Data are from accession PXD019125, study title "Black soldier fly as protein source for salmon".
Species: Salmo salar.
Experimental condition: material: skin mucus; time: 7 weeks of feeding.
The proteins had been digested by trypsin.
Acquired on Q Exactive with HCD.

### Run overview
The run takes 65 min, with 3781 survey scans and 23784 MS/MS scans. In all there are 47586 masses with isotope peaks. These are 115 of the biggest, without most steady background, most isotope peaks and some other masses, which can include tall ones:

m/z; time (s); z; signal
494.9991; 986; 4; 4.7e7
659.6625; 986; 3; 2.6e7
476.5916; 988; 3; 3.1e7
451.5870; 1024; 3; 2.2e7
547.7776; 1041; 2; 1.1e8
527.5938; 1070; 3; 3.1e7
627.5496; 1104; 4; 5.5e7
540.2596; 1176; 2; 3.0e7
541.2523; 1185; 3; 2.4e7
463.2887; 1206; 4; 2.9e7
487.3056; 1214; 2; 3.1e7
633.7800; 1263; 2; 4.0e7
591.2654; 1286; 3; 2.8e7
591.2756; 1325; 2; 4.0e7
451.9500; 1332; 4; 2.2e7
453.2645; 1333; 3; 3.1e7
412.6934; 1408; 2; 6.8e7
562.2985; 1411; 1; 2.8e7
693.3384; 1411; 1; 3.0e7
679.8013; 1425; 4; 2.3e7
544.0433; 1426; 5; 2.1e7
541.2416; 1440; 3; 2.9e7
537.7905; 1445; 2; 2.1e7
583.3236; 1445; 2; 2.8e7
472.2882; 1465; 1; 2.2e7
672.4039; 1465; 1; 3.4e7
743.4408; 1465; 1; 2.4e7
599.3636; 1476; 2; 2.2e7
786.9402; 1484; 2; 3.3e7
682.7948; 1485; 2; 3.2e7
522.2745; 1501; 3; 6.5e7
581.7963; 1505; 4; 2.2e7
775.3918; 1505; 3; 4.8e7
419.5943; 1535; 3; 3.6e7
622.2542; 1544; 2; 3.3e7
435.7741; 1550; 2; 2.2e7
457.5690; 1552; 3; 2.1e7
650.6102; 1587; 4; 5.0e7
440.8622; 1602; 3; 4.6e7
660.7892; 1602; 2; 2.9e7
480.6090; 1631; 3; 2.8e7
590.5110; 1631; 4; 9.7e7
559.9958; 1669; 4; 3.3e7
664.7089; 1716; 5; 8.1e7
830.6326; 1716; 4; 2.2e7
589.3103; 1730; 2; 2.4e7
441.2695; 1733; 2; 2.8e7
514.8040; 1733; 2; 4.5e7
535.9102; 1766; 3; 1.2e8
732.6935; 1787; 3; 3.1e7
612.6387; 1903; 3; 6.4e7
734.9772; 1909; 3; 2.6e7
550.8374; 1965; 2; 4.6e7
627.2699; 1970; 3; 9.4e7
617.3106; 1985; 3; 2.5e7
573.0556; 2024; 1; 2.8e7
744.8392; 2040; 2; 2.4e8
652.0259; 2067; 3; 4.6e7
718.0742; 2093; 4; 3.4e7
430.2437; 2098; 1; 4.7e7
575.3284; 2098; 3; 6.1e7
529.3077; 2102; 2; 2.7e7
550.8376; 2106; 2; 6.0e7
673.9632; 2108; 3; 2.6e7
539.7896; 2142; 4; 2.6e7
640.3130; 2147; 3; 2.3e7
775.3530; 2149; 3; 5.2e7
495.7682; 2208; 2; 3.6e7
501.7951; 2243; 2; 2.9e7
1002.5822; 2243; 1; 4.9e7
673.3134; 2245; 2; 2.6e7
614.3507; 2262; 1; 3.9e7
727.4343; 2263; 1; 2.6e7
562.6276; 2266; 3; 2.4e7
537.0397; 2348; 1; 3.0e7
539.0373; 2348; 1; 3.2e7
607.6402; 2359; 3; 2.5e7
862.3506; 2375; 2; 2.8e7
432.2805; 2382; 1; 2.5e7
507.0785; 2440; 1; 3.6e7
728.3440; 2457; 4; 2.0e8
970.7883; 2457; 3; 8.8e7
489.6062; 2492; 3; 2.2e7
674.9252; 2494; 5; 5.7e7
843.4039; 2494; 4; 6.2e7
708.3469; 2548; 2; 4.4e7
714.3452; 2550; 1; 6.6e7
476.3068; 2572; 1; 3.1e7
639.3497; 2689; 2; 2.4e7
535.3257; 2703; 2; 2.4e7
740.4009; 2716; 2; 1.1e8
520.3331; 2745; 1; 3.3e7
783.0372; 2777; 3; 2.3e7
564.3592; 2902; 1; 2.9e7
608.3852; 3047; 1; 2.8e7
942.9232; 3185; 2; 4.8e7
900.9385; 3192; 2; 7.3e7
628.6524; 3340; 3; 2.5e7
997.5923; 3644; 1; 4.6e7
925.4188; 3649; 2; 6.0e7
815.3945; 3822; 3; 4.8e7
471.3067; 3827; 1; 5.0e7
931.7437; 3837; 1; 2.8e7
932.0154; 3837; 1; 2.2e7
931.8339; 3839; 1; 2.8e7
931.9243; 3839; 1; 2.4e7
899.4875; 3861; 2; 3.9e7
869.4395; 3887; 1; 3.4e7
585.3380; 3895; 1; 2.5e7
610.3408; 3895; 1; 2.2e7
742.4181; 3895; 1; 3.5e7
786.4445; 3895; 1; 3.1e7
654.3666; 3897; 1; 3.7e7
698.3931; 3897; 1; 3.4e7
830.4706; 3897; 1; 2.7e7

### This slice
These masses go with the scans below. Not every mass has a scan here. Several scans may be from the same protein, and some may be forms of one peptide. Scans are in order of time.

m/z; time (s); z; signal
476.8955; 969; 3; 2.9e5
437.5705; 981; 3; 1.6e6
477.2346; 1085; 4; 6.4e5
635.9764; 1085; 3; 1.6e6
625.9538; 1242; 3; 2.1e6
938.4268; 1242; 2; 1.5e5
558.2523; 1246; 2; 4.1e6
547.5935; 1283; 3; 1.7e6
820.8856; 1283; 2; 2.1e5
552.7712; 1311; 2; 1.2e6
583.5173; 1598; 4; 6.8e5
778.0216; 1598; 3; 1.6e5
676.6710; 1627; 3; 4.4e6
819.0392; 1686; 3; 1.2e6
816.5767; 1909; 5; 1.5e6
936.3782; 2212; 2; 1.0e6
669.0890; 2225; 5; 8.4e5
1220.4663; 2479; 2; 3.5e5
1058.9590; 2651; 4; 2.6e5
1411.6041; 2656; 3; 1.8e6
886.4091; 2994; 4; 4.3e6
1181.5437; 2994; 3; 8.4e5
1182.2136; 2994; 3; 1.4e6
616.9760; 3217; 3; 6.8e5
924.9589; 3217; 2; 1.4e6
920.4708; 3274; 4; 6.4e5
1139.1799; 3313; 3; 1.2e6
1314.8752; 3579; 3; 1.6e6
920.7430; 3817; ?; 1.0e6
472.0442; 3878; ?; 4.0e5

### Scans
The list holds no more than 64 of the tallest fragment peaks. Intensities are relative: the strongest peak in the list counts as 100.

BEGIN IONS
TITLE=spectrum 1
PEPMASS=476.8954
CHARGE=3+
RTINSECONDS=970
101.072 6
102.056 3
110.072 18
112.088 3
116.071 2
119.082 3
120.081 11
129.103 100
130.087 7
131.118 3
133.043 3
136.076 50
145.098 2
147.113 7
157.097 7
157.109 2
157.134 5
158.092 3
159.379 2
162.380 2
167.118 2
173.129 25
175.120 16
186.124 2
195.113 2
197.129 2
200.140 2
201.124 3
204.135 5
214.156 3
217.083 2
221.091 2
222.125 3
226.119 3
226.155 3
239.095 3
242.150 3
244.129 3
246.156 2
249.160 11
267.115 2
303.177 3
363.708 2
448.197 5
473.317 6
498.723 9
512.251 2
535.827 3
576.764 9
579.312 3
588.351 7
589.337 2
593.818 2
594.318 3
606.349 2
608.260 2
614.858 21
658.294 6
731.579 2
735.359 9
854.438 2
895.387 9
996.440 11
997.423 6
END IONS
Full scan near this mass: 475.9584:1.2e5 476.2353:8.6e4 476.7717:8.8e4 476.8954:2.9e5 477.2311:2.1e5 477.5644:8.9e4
Match: IYGVTC[Carbamidomethyl]SC[Carbamidomethyl]RQGK
How sure: near certain
Runners-up: none
Protein: LOW QUALITY PROTEIN: mucin-2 (LOC106592222, A0ABM3CDV4)
What each peak is: 129.103 = y1-18; 136.076 = Y immonium; 996.440 = y8; 249.160 = a2; 735.359 = y6; 576.764 = y10^2+; 498.723 = y8^2+; 895.387 = y7; 130.087 = y1-17; 147.113 = y1; 101.072 = Q immonium; 658.294 = y11^2+; 204.135 = y2; 448.197 = y7^2+; 133.043 = C(cam) immonium; 112.088 = R-17 immonium; 186.124 = y2-18

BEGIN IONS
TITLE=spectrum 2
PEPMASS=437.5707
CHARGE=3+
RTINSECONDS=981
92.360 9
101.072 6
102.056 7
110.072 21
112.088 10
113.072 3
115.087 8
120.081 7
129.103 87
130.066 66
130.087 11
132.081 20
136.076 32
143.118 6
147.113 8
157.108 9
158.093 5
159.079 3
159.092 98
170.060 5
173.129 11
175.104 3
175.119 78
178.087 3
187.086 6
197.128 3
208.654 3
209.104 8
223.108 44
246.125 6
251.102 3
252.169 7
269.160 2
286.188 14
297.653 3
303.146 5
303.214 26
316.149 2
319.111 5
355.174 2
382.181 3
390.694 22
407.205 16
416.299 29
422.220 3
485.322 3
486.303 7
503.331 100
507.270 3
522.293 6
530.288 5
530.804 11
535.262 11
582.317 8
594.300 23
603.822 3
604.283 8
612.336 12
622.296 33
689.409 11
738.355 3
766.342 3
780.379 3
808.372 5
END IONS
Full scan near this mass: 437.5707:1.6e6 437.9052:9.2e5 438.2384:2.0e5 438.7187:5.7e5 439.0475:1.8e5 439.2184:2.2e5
Match: SYRQSWSLKR
How sure: near certain
Runners-up: none
Protein: LOW QUALITY PROTEIN: mucin-2 (LOC106592222, A0ABM3CDV4)
What each peak is: 503.331 = y4; 159.092 = W immonium; 175.119 = y1; 223.108 = a2; 622.296 = b5; 136.076 = Y immonium; 416.299 = y3; 303.214 = y2; 594.300 = a5; 407.205 = b3; 286.188 = y2-17; 612.336 = y9^2+; 530.804 = y8^2+; 689.409 = y5; 535.262 = b4; 112.088 = R-17 immonium; 157.108 = y1-18; 604.283 = b5-18; 252.169 = y4^2+; 486.303 = y4-17; 522.293 = y8-17^2+; 101.072 = Q immonium; 158.093 = y1-17; 808.372 = b6; 507.270 = a4; 485.322 = y4-18; 208.654 = y3^2+; 780.379 = a6; 251.102 = b2; 603.822 = y9-17^2+

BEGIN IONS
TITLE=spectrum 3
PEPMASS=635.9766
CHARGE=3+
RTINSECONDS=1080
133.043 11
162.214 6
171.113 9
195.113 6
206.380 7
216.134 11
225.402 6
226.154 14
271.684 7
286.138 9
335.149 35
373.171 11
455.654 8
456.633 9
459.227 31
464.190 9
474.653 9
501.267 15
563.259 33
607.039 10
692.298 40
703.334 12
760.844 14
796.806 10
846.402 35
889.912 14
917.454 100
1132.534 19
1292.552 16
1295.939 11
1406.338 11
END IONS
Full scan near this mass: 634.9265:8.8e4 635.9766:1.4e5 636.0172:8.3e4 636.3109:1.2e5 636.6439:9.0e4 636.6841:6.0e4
Match: KSGIDIC[Carbamidomethyl]SQPKEVEC[Carbamidomethyl]R
How sure: near certain
Runners-up: none
Protein: LOW QUALITY PROTEIN: mucin-2 (LOC106592222, A0ABM3CDV4)
What each peak is: 917.454 = y7; 692.298 = y5; 335.149 = y2; 563.259 = y4; 459.227 = y7^2+; 1132.534 = y9; 1292.552 = y10; 501.267 = b5; 226.154 = int PK; 760.844 = y12^2+; 703.334 = y11^2+; 133.043 = C(cam) immonium; 216.134 = b2; 373.171 = int SGID; 286.138 = int GID; 464.190 = y3; 171.113 = int GI

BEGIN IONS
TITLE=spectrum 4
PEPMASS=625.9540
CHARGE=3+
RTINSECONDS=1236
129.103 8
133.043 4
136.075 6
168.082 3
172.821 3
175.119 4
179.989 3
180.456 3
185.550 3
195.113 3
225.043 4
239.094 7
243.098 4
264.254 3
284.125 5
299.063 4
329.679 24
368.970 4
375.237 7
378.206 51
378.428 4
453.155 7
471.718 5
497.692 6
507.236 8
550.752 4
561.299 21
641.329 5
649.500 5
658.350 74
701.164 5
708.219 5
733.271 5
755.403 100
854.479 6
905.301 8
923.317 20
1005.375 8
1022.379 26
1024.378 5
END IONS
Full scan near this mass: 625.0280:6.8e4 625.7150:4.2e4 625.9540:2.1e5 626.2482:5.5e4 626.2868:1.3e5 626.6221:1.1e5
Match: C[Carbamidomethyl]SC[Carbamidomethyl]YHGGTVVPPGEVTR
How sure: near certain
Runners-up: none
Protein: LOW QUALITY PROTEIN: mucin-2 (LOC106592222, A0ABM3CDV4)
What each peak is: 755.403 = y7; 658.350 = y6; 378.206 = y7^2+; 1022.379 = b9; 329.679 = y6^2+; 561.299 = y5; 923.317 = b8; 905.301 = b8-18; 453.155 = b8-18^2+; 375.237 = y3; 136.075 = Y immonium; 854.479 = y8; 641.329 = y6-17; 284.125 = int PGE; 708.219 = b5; 175.119 = y1; 133.043 = a1; 195.113 = int PP

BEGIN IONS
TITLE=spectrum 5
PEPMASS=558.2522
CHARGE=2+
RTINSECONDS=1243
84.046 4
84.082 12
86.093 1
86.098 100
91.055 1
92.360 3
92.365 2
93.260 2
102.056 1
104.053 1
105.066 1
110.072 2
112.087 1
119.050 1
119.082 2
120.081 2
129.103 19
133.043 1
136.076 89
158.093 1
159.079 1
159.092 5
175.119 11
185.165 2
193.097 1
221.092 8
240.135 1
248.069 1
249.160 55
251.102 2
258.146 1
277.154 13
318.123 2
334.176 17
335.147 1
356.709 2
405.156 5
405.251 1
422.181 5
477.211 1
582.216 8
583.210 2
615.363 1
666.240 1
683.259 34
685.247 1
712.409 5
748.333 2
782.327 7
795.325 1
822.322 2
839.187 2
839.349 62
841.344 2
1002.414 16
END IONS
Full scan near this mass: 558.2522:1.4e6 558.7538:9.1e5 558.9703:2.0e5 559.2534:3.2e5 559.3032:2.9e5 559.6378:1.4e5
Compared with scan 1, the neutral mass is about 313.17 Da lighter. Moved by the same mass: scan 1's y6 to 422.181 (y3 here), y7 to 582.216 (y4 here), y8 to 683.259 (y5 here).
Match: IYGVTC[Carbamidomethyl]SC[Carbamidomethyl]R
How sure: near certain
Runners-up: none
Protein: LOW QUALITY PROTEIN: mucin-2 (LOC106592222, A0ABM3CDV4)
What each peak is: 86.098 = L/I immonium; 136.076 = Y immonium; 839.349 = y7; 249.160 = a2; 683.259 = y5; 334.176 = b3; 1002.414 = y8; 277.154 = b2; 175.119 = y1; 582.216 = y4; 221.092 = int YG; 782.327 = y6; 422.181 = y3; 405.156 = y3-17; 318.123 = y2-17; 822.322 = y7-17; 335.147 = y2; 158.093 = y1-17; 248.069 = int C[Carbamidomethyl]S; 112.087 = R-17 immonium; 193.097 = int YG-28; 133.043 = C(cam) immonium; 240.135 = int GVT-18; 258.146 = int GVT

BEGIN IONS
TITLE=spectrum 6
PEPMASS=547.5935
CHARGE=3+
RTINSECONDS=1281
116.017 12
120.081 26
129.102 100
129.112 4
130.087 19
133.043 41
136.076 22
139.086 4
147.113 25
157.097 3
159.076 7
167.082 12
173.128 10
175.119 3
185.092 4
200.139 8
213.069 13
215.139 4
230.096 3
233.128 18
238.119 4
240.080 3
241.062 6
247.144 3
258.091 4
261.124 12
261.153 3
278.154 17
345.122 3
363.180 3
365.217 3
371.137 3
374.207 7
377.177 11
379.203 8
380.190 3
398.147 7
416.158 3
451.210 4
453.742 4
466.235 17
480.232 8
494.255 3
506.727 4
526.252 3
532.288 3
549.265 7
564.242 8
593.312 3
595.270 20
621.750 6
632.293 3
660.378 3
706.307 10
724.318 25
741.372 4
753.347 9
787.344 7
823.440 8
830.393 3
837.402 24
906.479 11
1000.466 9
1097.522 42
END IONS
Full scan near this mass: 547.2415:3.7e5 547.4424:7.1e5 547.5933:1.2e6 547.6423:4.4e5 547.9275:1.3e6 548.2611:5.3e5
Match: C[Carbamidomethyl]PSAKPYLEESTMK
How sure: near certain
Runners-up: none
Protein: LOW QUALITY PROTEIN: mucin-2 (LOC106592222, A0ABM3CDV4)
What each peak is: 129.102 = y1-18; 1097.522 = y9; 133.043 = a1; 724.318 = y6; 147.113 = y1; 837.402 = y7; 136.076 = Y immonium; 595.270 = y5; 130.087 = y1-17; 278.154 = y2; 466.235 = y4; 167.082 = int PS-18; 261.124 = y2-17; 706.307 = y6-18; 1000.466 = y8; 200.139 = int AK; 379.203 = y3; 374.207 = int PYL; 787.344 = b7-17; 159.076 = int SA; 398.147 = b4-18; 549.265 = y9^2+; 185.092 = int PS; 258.091 = b2; 632.293 = int PYLEE; 345.122 = b3; 240.080 = b2-18; 230.096 = a2; 157.097 = int PS-28; 416.158 = b4

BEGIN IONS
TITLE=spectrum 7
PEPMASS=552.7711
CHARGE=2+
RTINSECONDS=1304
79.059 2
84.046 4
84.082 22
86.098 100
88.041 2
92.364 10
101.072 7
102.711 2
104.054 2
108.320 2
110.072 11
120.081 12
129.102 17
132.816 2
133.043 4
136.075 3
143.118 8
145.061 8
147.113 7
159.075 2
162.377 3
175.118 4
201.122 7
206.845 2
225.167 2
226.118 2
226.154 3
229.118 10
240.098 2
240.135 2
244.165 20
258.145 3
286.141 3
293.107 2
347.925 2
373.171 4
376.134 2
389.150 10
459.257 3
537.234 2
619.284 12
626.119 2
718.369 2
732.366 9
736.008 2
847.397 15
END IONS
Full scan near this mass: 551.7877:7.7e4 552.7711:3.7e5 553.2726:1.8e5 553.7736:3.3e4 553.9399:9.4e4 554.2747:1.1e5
Match: SGIDIC[Carbamidomethyl]SQPK
How sure: near certain
Runners-up: none
Protein: LOW QUALITY PROTEIN: mucin-2 (LOC106592222, A0ABM3CDV4)
What each peak is: 86.098 = L/I immonium; 84.082 = K-17 immonium; 244.165 = y2; 129.102 = y1-18; 847.397 = y7; 619.284 = y5; 389.150 = int DIC[Carbamidomethyl]; 229.118 = int ID; 732.366 = y6; 145.061 = b2; 201.122 = int ID-28; 101.072 = Q immonium; 147.113 = y1; 133.043 = C(cam) immonium; 373.171 = b4; 84.046 = Q-17 immonium; 258.145 = b3; 226.154 = y2-18; 459.257 = y4; 286.141 = int GID; 88.041 = D immonium; 226.118 = int QP; 240.135 = b3-18

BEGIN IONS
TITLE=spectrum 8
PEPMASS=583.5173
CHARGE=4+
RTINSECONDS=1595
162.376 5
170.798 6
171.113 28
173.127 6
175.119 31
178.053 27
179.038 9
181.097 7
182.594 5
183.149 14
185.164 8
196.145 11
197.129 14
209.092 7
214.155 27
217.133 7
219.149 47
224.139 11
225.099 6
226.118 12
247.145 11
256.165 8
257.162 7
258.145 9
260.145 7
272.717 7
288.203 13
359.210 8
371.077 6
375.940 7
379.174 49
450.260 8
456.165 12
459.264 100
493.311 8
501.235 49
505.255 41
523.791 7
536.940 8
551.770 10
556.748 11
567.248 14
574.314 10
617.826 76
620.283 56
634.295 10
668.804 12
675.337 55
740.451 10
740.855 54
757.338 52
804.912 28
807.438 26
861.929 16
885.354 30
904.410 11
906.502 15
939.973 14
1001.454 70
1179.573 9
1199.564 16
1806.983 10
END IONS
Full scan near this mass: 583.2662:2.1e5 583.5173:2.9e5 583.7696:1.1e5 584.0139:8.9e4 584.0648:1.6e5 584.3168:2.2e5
Match: VFSAC[Carbamidomethyl]HSQVDPTPFHDAC[Carbamidomethyl]VR with an M+1 precursor
How sure: very likely
Runners-up: none
Protein: LOW QUALITY PROTEIN: mucin-2 (LOC106592222, A0ABM3CDV4)
What each peak is: 1001.454 = y8; 620.283 = y5; 757.338 = y6; 501.235 = y8^2+; 379.174 = y6^2+; 219.149 = a2; 505.255 = y4; 175.119 = y1; 1199.564 = y10; 456.165 = int SAC[Carbamidomethyl]H; 904.410 = y7; 247.145 = b2; 257.162 = y2-17

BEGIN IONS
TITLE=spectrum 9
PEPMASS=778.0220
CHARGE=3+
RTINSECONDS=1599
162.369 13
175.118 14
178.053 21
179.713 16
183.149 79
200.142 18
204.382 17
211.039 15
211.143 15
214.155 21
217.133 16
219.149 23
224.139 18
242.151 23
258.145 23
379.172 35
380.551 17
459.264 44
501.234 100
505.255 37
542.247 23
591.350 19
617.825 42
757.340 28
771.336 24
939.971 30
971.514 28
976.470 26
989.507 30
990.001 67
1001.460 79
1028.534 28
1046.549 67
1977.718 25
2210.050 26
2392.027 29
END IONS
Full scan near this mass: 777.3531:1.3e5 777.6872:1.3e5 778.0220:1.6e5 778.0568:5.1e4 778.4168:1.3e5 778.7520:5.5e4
Match: VFSAC[Carbamidomethyl]HSQVDPTPFHDAC[Carbamidomethyl]VR with an M+2 precursor
How sure: toss-up
Runners-up: none
Protein: LOW QUALITY PROTEIN: mucin-2 (LOC106592222, A0ABM3CDV4), if the peptide is right
What each peak is: 501.234 = y8^2+; 1001.460 = y8; 505.255 = y4; 379.172 = y6^2+; 757.340 = y6; 219.149 = a2; 175.118 = y1

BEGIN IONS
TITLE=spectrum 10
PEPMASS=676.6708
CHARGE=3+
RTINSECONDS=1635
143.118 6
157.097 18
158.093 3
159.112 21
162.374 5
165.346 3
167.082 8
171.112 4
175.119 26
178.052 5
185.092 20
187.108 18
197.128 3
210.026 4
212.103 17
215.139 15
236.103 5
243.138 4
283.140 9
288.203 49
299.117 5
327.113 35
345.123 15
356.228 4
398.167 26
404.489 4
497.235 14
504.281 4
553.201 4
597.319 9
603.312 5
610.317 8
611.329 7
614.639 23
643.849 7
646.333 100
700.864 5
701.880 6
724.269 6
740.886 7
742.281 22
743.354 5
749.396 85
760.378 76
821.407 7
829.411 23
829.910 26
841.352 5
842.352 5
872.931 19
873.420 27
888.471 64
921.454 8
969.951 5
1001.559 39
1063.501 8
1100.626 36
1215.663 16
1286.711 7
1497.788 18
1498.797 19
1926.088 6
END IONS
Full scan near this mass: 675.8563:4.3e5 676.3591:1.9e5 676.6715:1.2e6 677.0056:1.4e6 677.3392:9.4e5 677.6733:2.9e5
Match: VSPSC[Carbamidomethyl]PNADVIKNPC[Carbamidomethyl]TLR
How sure: near certain
Runners-up: none
Protein: LOW QUALITY PROTEIN: mucin-2 (LOC106592222, A0ABM3CDV4)
What each peak is: 646.333 = y5; 749.396 = y13^2+; 760.378 = y6; 888.471 = y7; 288.203 = y2; 1001.559 = y8; 1100.626 = y9; 327.113 = int PSC[Carbamidomethyl]-18; 175.119 = y1; 398.167 = int PNAD; 829.910 = y14^2+ iso1; 829.411 = y14^2+; 614.639 = y16^3+; 159.112 = a2; 185.092 = int SP; 1498.797 = y13 iso1; 872.931 = y15^2+; 1497.788 = y13; 187.108 = b2; 157.097 = int SP-28; 212.103 = int PN; 1215.663 = y10; 345.123 = int PSC[Carbamidomethyl]; 215.139 = int TL; 497.235 = int PNADV; 283.140 = int PNA; 921.454 = y16^2+; 167.082 = int SP-18; 610.317 = int PNADVI; 740.886 = y13-17^2+; 643.849 = y11^2+; 700.864 = y12^2+; 743.354 = y6-17; 356.228 = int IKN; 197.128 = int TL-18; 158.093 = y1-17

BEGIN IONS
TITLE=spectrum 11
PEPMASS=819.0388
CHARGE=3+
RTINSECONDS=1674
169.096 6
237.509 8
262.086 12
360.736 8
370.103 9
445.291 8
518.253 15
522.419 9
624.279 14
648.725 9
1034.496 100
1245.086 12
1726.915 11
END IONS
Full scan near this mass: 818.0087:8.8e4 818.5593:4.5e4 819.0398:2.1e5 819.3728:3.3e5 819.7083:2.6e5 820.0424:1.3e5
Match: TC[Carbamidomethyl]KNPSGTC[Carbamidomethyl]SSQIPALEGC[Carbamidomethyl]YPK
How sure: toss-up
Runners-up: none
Protein: LOW QUALITY PROTEIN: mucin-2 (LOC106592222, A0ABM3CDV4), if the peptide is right
What each peak is: 1034.496 = y9; 624.279 = y5; 262.086 = b2; 169.096 = int PA

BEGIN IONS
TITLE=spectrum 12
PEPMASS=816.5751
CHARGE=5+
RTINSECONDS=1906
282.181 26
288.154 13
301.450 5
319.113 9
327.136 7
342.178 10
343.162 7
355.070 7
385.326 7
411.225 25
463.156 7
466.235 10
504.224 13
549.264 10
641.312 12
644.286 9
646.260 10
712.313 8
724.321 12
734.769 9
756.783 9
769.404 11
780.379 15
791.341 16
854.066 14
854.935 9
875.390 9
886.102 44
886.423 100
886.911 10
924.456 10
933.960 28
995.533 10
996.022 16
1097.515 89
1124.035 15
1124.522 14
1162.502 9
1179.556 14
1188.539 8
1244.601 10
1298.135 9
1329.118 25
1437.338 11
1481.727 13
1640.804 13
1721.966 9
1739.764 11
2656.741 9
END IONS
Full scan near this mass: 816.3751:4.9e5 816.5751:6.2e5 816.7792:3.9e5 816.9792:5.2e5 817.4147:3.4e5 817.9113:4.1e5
Match: TC[Carbamidomethyl]KNPSGTC[Carbamidomethyl]SSQIPALEGC[Carbamidomethyl]YPKC[Carbamidomethyl]PSAKPYLEESTMK with an M+2 precursor
How sure: toss-up
Runners-up: TC[Carbamidomethyl]KNPSGTC[Carbamidomethyl]SSQ[Deamidated]IPALEGC[Carbamidomethyl]YPKC[Carbamidomethyl]PSAKPYLEESTMK with an M+1 precursor [long shot]
Either deamidation, or the instrument picked a heavier isotope.
Protein: LOW QUALITY PROTEIN: mucin-2 (LOC106592222, A0ABM3CDV4), if the peptide is right
What each peak is (first sequence): 1097.515 = y9; 886.102 = y23^3+; 282.181 = int IPA; 411.225 = int PALE; 504.224 = b4; 724.321 = y6; 641.312 = int PKC[Carbamidomethyl]PSA; 466.235 = y4; 924.456 = y16-18^2+; 549.264 = y9^2+; 646.260 = b12-17^2+; 1244.601 = y21^2+; 343.162 = int PSGT

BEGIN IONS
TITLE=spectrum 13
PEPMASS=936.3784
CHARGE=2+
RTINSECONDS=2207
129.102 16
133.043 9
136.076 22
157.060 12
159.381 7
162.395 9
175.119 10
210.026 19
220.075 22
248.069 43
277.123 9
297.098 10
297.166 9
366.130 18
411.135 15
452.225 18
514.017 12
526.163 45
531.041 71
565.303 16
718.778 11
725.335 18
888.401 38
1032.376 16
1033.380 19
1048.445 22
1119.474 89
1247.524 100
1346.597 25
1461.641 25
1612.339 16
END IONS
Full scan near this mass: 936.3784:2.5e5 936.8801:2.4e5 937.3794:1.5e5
Match: C[Carbamidomethyl]SYDVQAC[Carbamidomethyl]YC[Carbamidomethyl]LYGGR
How sure: near certain
Runners-up: none
Protein: LOW QUALITY PROTEIN: mucin-2 (LOC106592222, A0ABM3CDV4)
What each peak is: 1247.524 = y10; 1119.474 = y9; 526.163 = b4; 248.069 = b2; 888.401 = y7; 1346.597 = y11; 1461.641 = y12; 220.075 = a2; 136.076 = Y immonium; 1048.445 = y8; 366.130 = int SYD; 452.225 = y4; 725.335 = y6; 565.303 = y5; 411.135 = b3; 175.119 = y1; 133.043 = a1

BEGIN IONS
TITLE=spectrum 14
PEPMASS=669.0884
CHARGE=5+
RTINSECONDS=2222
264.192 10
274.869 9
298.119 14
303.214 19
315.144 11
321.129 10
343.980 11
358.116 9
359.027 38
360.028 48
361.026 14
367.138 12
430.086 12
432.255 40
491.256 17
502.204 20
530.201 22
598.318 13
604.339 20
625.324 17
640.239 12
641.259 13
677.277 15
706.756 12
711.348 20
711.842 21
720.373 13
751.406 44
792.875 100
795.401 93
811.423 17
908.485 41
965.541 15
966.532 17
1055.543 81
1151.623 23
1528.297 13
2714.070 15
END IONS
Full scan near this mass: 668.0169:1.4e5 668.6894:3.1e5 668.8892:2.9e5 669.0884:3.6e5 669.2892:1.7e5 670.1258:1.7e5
Match: WQC[Carbamidomethyl]TNKEC[Carbamidomethyl]DGMC[Carbamidomethyl]AIYGDGHFITFDEKR with an M+3 precursor
How sure: very likely
Runners-up: none
Protein: LOW QUALITY PROTEIN: mucin-2 (LOC106592222, A0ABM3CDV4)
What each peak is: 792.875 = y13^2+; 795.401 = y6; 1055.543 = y8; 908.485 = y7; 432.255 = y3; 711.348 = y12^2+; 303.214 = y2; 625.324 = y10^2+; 298.119 = b2-17; 367.138 = int GDGH; 640.239 = b10^2+; 315.144 = b2

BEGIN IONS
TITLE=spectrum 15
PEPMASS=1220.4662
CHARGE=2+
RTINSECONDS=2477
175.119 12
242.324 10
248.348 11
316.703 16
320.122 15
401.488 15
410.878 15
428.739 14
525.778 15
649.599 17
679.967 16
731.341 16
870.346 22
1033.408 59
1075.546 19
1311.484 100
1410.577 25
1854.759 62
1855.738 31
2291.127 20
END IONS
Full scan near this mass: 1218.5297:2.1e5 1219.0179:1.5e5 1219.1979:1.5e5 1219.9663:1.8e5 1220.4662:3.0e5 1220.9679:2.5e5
Match: YSSSC[Carbamidomethyl]PDTMVYDYTMTSC[Carbamidomethyl]DR with an M+1 precursor
How sure: very likely
Runners-up: none
Protein: LOW QUALITY PROTEIN: mucin-2 (LOC106592222, A0ABM3CDV4)
What each peak is: 1311.484 = y10; 1854.759 = y15; 1033.408 = y8; 1410.577 = y11; 870.346 = y7; 320.122 = b3-18; 175.119 = y1

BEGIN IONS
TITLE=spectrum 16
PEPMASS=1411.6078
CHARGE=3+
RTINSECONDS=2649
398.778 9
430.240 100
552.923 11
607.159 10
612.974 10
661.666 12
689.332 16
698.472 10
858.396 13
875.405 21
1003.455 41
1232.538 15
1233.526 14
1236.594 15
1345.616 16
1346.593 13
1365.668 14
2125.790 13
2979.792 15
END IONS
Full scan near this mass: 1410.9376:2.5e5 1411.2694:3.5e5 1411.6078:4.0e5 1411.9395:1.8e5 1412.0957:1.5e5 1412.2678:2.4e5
Match: SLSQPDFTC[Carbamidomethyl]QLDHVSVDGC[Carbamidomethyl]GC[Carbamidomethyl]AEGTYLNDQGEC[Carbamidomethyl]VPASR with an M+3 precursor
How sure: toss-up
Runners-up: none
Protein: LOW QUALITY PROTEIN: mucin-2 (LOC106592222, A0ABM3CDV4), if the peptide is right
What each peak is: 430.240 = y4; 1003.455 = y9; 875.405 = y8; 1345.616 = y12; 689.332 = y6; 1232.538 = y11; 858.396 = b15^2+

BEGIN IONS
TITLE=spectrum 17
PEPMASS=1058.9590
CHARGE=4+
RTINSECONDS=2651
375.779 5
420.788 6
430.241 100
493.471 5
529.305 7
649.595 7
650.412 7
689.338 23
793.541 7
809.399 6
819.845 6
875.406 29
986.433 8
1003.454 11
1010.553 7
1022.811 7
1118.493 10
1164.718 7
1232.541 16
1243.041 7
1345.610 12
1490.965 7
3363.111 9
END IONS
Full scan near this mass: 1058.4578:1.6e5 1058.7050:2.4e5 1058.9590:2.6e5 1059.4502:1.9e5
Match: SLSQPDFTC[Carbamidomethyl]QLDHVSVDGC[Carbamidomethyl]GC[Carbamidomethyl]AEGTYLNDQGEC[Carbamidomethyl]VPASR with an M+3 precursor
How sure: toss-up
Runners-up: none
Protein: LOW QUALITY PROTEIN: mucin-2 (LOC106592222, A0ABM3CDV4), if the peptide is right
What each peak is: 430.241 = y4; 875.406 = y8; 689.338 = y6; 1232.541 = y11; 1345.610 = y12; 1003.454 = y9; 1118.493 = y10; 986.433 = y9-17; 529.305 = y5

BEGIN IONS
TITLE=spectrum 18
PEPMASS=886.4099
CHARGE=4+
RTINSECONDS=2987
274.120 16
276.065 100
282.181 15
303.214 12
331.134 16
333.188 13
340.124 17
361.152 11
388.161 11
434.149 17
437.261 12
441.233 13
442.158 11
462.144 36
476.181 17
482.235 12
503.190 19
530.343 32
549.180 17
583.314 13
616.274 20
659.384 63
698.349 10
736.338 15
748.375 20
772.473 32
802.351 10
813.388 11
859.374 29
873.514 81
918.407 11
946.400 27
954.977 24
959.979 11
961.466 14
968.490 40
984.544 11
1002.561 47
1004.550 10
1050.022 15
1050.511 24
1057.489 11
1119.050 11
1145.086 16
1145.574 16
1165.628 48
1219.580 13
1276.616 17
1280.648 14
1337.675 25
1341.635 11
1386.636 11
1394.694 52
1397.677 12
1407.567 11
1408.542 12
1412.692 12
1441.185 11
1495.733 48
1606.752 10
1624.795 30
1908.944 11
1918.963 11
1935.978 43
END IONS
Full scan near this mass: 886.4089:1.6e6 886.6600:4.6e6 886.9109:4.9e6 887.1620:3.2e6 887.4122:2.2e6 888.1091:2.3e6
Match: TVC[Carbamidomethyl]DWSGWIDSHYPTIETGGDYETIENIRK
How sure: near certain
Runners-up: none
Protein: LOW QUALITY PROTEIN: mucin-2 (LOC106592222, A0ABM3CDV4)
What each peak is: 276.065 = int C[Carbamidomethyl]D; 873.514 = y7; 659.384 = y5; 1394.694 = y12; 1495.733 = y13; 1165.628 = y9; 1002.561 = y8; 1935.978 = y17; 968.490 = y17^2+; 462.144 = int C[Carbamidomethyl]DW; 772.473 = y6; 530.343 = y4; 1624.795 = y14; 1337.675 = y11; 748.375 = y13^2+; 503.190 = int DSHY; 549.180 = int C[Carbamidomethyl]DWS; 476.181 = b4; 340.124 = int DSH; 274.120 = int WS; 1050.022 = y18^2+; 1280.648 = y10; 583.314 = y9^2+; 1219.580 = y21^2+; 441.233 = int PTIE; 303.214 = y2; 1397.677 = y24^2+; 437.261 = y7^2+; 959.979 = y17-17^2+; 813.388 = y21^3+; 1918.963 = y17-17; 388.161 = int SHY; 361.152 = b3; 984.544 = y8-18; 1441.185 = y25^2+; 1606.752 = y14-18

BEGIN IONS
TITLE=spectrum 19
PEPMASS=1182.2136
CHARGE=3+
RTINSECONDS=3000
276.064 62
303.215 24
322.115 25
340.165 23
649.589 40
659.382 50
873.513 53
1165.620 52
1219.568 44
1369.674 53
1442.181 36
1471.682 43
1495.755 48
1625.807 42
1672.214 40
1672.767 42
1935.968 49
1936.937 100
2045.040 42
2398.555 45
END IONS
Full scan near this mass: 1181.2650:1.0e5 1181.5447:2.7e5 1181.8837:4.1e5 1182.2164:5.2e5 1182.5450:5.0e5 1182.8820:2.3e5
Match: TVC[Carbamidomethyl]DWSGWIDSHYPTIETGGDYETIENIRK with an M+2 precursor
How sure: toss-up
Runners-up: none
Protein: LOW QUALITY PROTEIN: mucin-2 (LOC106592222, A0ABM3CDV4), if the peptide is right
What each peak is: 873.513 = y7; 1165.620 = y9; 659.382 = y5; 1935.968 = y17; 1495.755 = y13; 1219.568 = y21^2+; 303.215 = y2

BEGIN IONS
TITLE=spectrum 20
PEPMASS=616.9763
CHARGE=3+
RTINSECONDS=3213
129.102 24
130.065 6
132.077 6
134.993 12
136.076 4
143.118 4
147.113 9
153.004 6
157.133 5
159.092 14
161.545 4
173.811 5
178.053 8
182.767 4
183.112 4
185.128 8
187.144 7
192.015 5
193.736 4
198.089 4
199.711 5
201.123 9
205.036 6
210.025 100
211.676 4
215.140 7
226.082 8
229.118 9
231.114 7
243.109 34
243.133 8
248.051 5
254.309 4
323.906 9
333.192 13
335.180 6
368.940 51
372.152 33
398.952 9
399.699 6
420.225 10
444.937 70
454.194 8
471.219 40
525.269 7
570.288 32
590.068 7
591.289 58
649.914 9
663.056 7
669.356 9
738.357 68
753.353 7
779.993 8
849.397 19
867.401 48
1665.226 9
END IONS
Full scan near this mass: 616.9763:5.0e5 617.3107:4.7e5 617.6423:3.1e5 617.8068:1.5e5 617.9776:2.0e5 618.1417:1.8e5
Match: NQEVVVEALEFGNSWK
How sure: near certain
Runners-up: none
Protein: LOW QUALITY PROTEIN: mucin-2 (LOC106592222, A0ABM3CDV4)
What each peak is: 738.357 = y6; 591.289 = y5; 867.401 = y7; 471.219 = b4; 243.109 = b2; 372.152 = b3; 570.288 = b5; 129.102 = y1-18; 849.397 = y7-18; 159.092 = W immonium; 333.192 = y2; 420.225 = y3; 147.113 = y1; 669.356 = b6; 201.123 = int EV-28; 229.118 = int EV; 454.194 = b4-17; 243.133 = int LE; 226.082 = b2-17; 185.128 = int AL; 215.140 = int LE-28; 157.133 = int AL-28

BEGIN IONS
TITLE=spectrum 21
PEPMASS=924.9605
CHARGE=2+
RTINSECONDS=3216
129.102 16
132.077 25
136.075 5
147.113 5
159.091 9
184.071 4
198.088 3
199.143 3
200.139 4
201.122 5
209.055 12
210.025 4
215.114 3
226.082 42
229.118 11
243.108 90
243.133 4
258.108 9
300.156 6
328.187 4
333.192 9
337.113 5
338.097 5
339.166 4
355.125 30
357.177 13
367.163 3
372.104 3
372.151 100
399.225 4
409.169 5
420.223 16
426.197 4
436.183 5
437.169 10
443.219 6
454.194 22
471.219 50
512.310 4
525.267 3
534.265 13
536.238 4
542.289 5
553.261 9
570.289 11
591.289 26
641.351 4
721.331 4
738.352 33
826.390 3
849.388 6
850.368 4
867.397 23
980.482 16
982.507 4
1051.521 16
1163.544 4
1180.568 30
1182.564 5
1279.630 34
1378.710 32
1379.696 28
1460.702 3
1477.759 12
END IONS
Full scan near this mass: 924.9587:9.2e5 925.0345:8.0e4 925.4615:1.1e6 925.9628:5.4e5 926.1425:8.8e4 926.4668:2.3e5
Same neutral mass as scan 20, in a different charge state and at about the same time. Shared peaks include that scan's b4, b5, y1, y2, y3, y5, y6 and y7.
Match: NQEVVVEALEFGNSWK
How sure: near certain
Runners-up: none
Protein: LOW QUALITY PROTEIN: mucin-2 (LOC106592222, A0ABM3CDV4)
What each peak is: 372.151 = b3; 243.108 = b2; 471.219 = b4; 226.082 = b2-17; 1279.630 = y11; 738.352 = y6; 1378.710 = y12; 355.125 = b3-17; 1180.568 = y10; 591.289 = y5; 867.397 = y7; 454.194 = b4-17; 1051.521 = y9; 129.102 = y1-18; 420.223 = y3; 980.482 = y8; 534.265 = y4; 357.177 = int QEV; 1477.759 = y13; 229.118 = int EV; 570.289 = b5; 159.091 = W immonium; 333.192 = y2; 258.108 = int QE; 553.261 = b5-17; 849.388 = y7-18; 300.156 = int VEA; 201.122 = int EV-28; 542.289 = a5; 147.113 = y1; 243.133 = int LE; 339.166 = int QEV-18; 328.187 = int EVV; 850.368 = y7-17; 721.331 = y6-17; 982.507 = b9; 399.225 = int VVEA; 1163.544 = y10-17; 199.143 = int VV; 215.114 = a2

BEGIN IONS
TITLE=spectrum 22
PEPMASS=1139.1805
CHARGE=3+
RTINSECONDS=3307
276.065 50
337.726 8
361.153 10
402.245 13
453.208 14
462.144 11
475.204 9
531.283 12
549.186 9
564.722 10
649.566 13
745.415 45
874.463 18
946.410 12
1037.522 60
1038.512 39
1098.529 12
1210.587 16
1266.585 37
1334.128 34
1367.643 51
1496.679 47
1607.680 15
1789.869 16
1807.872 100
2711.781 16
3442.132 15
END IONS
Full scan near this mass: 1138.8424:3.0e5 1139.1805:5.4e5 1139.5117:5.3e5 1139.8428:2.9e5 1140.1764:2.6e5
Match: TVC[Carbamidomethyl]DWSGWIDSHYPTIETGGDYETIENIR with an M+1 precursor
How sure: very likely
Runners-up: none
Protein: LOW QUALITY PROTEIN: mucin-2 (LOC106592222, A0ABM3CDV4)
What each peak is: 1807.872 = y16; 1037.522 = y8; 1367.643 = y12; 276.065 = int C[Carbamidomethyl]D; 1496.679 = y13; 745.415 = y6; 1266.585 = y11; 874.463 = y7; 1789.869 = y16-18; 1607.680 = b13; 453.208 = int IDSH; 402.245 = y3; 531.283 = y4; 462.144 = int C[Carbamidomethyl]DW; 361.153 = b3

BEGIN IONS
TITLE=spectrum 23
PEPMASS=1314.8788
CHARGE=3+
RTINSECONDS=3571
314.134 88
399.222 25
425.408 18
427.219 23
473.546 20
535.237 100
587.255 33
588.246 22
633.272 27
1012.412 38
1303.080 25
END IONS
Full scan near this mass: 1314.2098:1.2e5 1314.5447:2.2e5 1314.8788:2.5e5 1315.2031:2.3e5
Match: TPDIC[Carbamidomethyl]PLFC[Carbamidomethyl]DFYNPIGEC[Carbamidomethyl]EWHYNPC[Carbamidomethyl]GYPC[Carbamidomethyl]MK with an M+2 precursor
How sure: toss-up
Runners-up: none
Protein: LOW QUALITY PROTEIN: mucin-2 (LOC106592222, A0ABM3CDV4), if the peptide is right
What each peak is: 535.237 = y4; 314.134 = b3; 1012.412 = y8; 587.255 = b5; 633.272 = int PLFC[Carbamidomethyl]D; 399.222 = a4; 427.219 = b4

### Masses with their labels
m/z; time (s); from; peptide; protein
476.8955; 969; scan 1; IYGVTC[Carbamidomethyl]SC[Carbamidomethyl]RQGK; LOW QUALITY PROTEIN: mucin-2 (A0ABM3CDV4)
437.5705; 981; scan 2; SYRQSWSLKR; LOW QUALITY PROTEIN: mucin-2 (A0ABM3CDV4)
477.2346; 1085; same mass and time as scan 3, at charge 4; KSGIDIC[Carbamidomethyl]SQPKEVEC[Carbamidomethyl]R; LOW QUALITY PROTEIN: mucin-2 (A0ABM3CDV4)
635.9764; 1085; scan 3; KSGIDIC[Carbamidomethyl]SQPKEVEC[Carbamidomethyl]R; LOW QUALITY PROTEIN: mucin-2 (A0ABM3CDV4)
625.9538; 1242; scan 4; C[Carbamidomethyl]SC[Carbamidomethyl]YHGGTVVPPGEVTR; LOW QUALITY PROTEIN: mucin-2 (A0ABM3CDV4)
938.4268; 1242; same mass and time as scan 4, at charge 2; C[Carbamidomethyl]SC[Carbamidomethyl]YHGGTVVPPGEVTR; LOW QUALITY PROTEIN: mucin-2 (A0ABM3CDV4)
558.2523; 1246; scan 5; IYGVTC[Carbamidomethyl]SC[Carbamidomethyl]R; LOW QUALITY PROTEIN: mucin-2 (A0ABM3CDV4)
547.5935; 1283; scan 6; C[Carbamidomethyl]PSAKPYLEESTMK; LOW QUALITY PROTEIN: mucin-2 (A0ABM3CDV4)
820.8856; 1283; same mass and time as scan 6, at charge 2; C[Carbamidomethyl]PSAKPYLEESTMK; LOW QUALITY PROTEIN: mucin-2 (A0ABM3CDV4)
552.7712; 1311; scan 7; SGIDIC[Carbamidomethyl]SQPK; LOW QUALITY PROTEIN: mucin-2 (A0ABM3CDV4)
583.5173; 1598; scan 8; VFSAC[Carbamidomethyl]HSQVDPTPFHDAC[Carbamidomethyl]VR with an M+1 precursor; LOW QUALITY PROTEIN: mucin-2 (A0ABM3CDV4)
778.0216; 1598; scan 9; VFSAC[Carbamidomethyl]HSQVDPTPFHDAC[Carbamidomethyl]VR with an M+2 precursor (uncertain); LOW QUALITY PROTEIN: mucin-2 (A0ABM3CDV4), if the peptide is right
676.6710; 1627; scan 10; VSPSC[Carbamidomethyl]PNADVIKNPC[Carbamidomethyl]TLR; LOW QUALITY PROTEIN: mucin-2 (A0ABM3CDV4)
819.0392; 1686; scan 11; TC[Carbamidomethyl]KNPSGTC[Carbamidomethyl]SSQIPALEGC[Carbamidomethyl]YPK (uncertain); LOW QUALITY PROTEIN: mucin-2 (A0ABM3CDV4), if the peptide is right
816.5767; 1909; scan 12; TC[Carbamidomethyl]KNPSGTC[Carbamidomethyl]SSQIPALEGC[Carbamidomethyl]YPKC[Carbamidomethyl]PSAKPYLEESTMK with an M+2 precursor (uncertain); LOW QUALITY PROTEIN: mucin-2 (A0ABM3CDV4), if the peptide is right
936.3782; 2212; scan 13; C[Carbamidomethyl]SYDVQAC[Carbamidomethyl]YC[Carbamidomethyl]LYGGR; LOW QUALITY PROTEIN: mucin-2 (A0ABM3CDV4)
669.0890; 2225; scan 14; WQC[Carbamidomethyl]TNKEC[Carbamidomethyl]DGMC[Carbamidomethyl]AIYGDGHFITFDEKR with an M+3 precursor; LOW QUALITY PROTEIN: mucin-2 (A0ABM3CDV4)
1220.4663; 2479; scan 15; YSSSC[Carbamidomethyl]PDTMVYDYTMTSC[Carbamidomethyl]DR with an M+1 precursor; LOW QUALITY PROTEIN: mucin-2 (A0ABM3CDV4)
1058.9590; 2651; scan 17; SLSQPDFTC[Carbamidomethyl]QLDHVSVDGC[Carbamidomethyl]GC[Carbamidomethyl]AEGTYLNDQGEC[Carbamidomethyl]VPASR with an M+3 precursor (uncertain); LOW QUALITY PROTEIN: mucin-2 (A0ABM3CDV4), if the peptide is right
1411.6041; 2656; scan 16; SLSQPDFTC[Carbamidomethyl]QLDHVSVDGC[Carbamidomethyl]GC[Carbamidomethyl]AEGTYLNDQGEC[Carbamidomethyl]VPASR with an M+3 precursor (uncertain); LOW QUALITY PROTEIN: mucin-2 (A0ABM3CDV4), if the peptide is right
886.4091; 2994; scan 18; TVC[Carbamidomethyl]DWSGWIDSHYPTIETGGDYETIENIRK; LOW QUALITY PROTEIN: mucin-2 (A0ABM3CDV4)
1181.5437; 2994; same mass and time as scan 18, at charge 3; TVC[Carbamidomethyl]DWSGWIDSHYPTIETGGDYETIENIRK; LOW QUALITY PROTEIN: mucin-2 (A0ABM3CDV4)
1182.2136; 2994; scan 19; TVC[Carbamidomethyl]DWSGWIDSHYPTIETGGDYETIENIRK with an M+2 precursor (uncertain); LOW QUALITY PROTEIN: mucin-2 (A0ABM3CDV4), if the peptide is right
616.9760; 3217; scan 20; NQEVVVEALEFGNSWK; LOW QUALITY PROTEIN: mucin-2 (A0ABM3CDV4)
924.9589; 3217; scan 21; NQEVVVEALEFGNSWK; LOW QUALITY PROTEIN: mucin-2 (A0ABM3CDV4)
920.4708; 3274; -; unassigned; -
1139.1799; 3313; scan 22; TVC[Carbamidomethyl]DWSGWIDSHYPTIETGGDYETIENIR with an M+1 precursor; LOW QUALITY PROTEIN: mucin-2 (A0ABM3CDV4)
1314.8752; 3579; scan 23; TPDIC[Carbamidomethyl]PLFC[Carbamidomethyl]DFYNPIGEC[Carbamidomethyl]EWHYNPC[Carbamidomethyl]GYPC[Carbamidomethyl]MK with an M+2 precursor (uncertain); LOW QUALITY PROTEIN: mucin-2 (A0ABM3CDV4), if the peptide is right
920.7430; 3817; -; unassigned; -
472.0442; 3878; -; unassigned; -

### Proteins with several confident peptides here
- Scans 1, 2, 3, 4, 5, 6, 7, 8, 10, 13, 14, 15, 18, 20, 21 and 22: 15 peptides of LOW QUALITY PROTEIN: mucin-2 (LOC106592222, A0ABM3CDV4). These scans cover residues 675-694, 736-764, 866-892, 1023-1066, 1074-1093, 1182-1195, 1236-1250 and 1378-1422 of its 2507 residues. Scans 9, 11, 12, 16, 17, 19 and 23 may belong here too.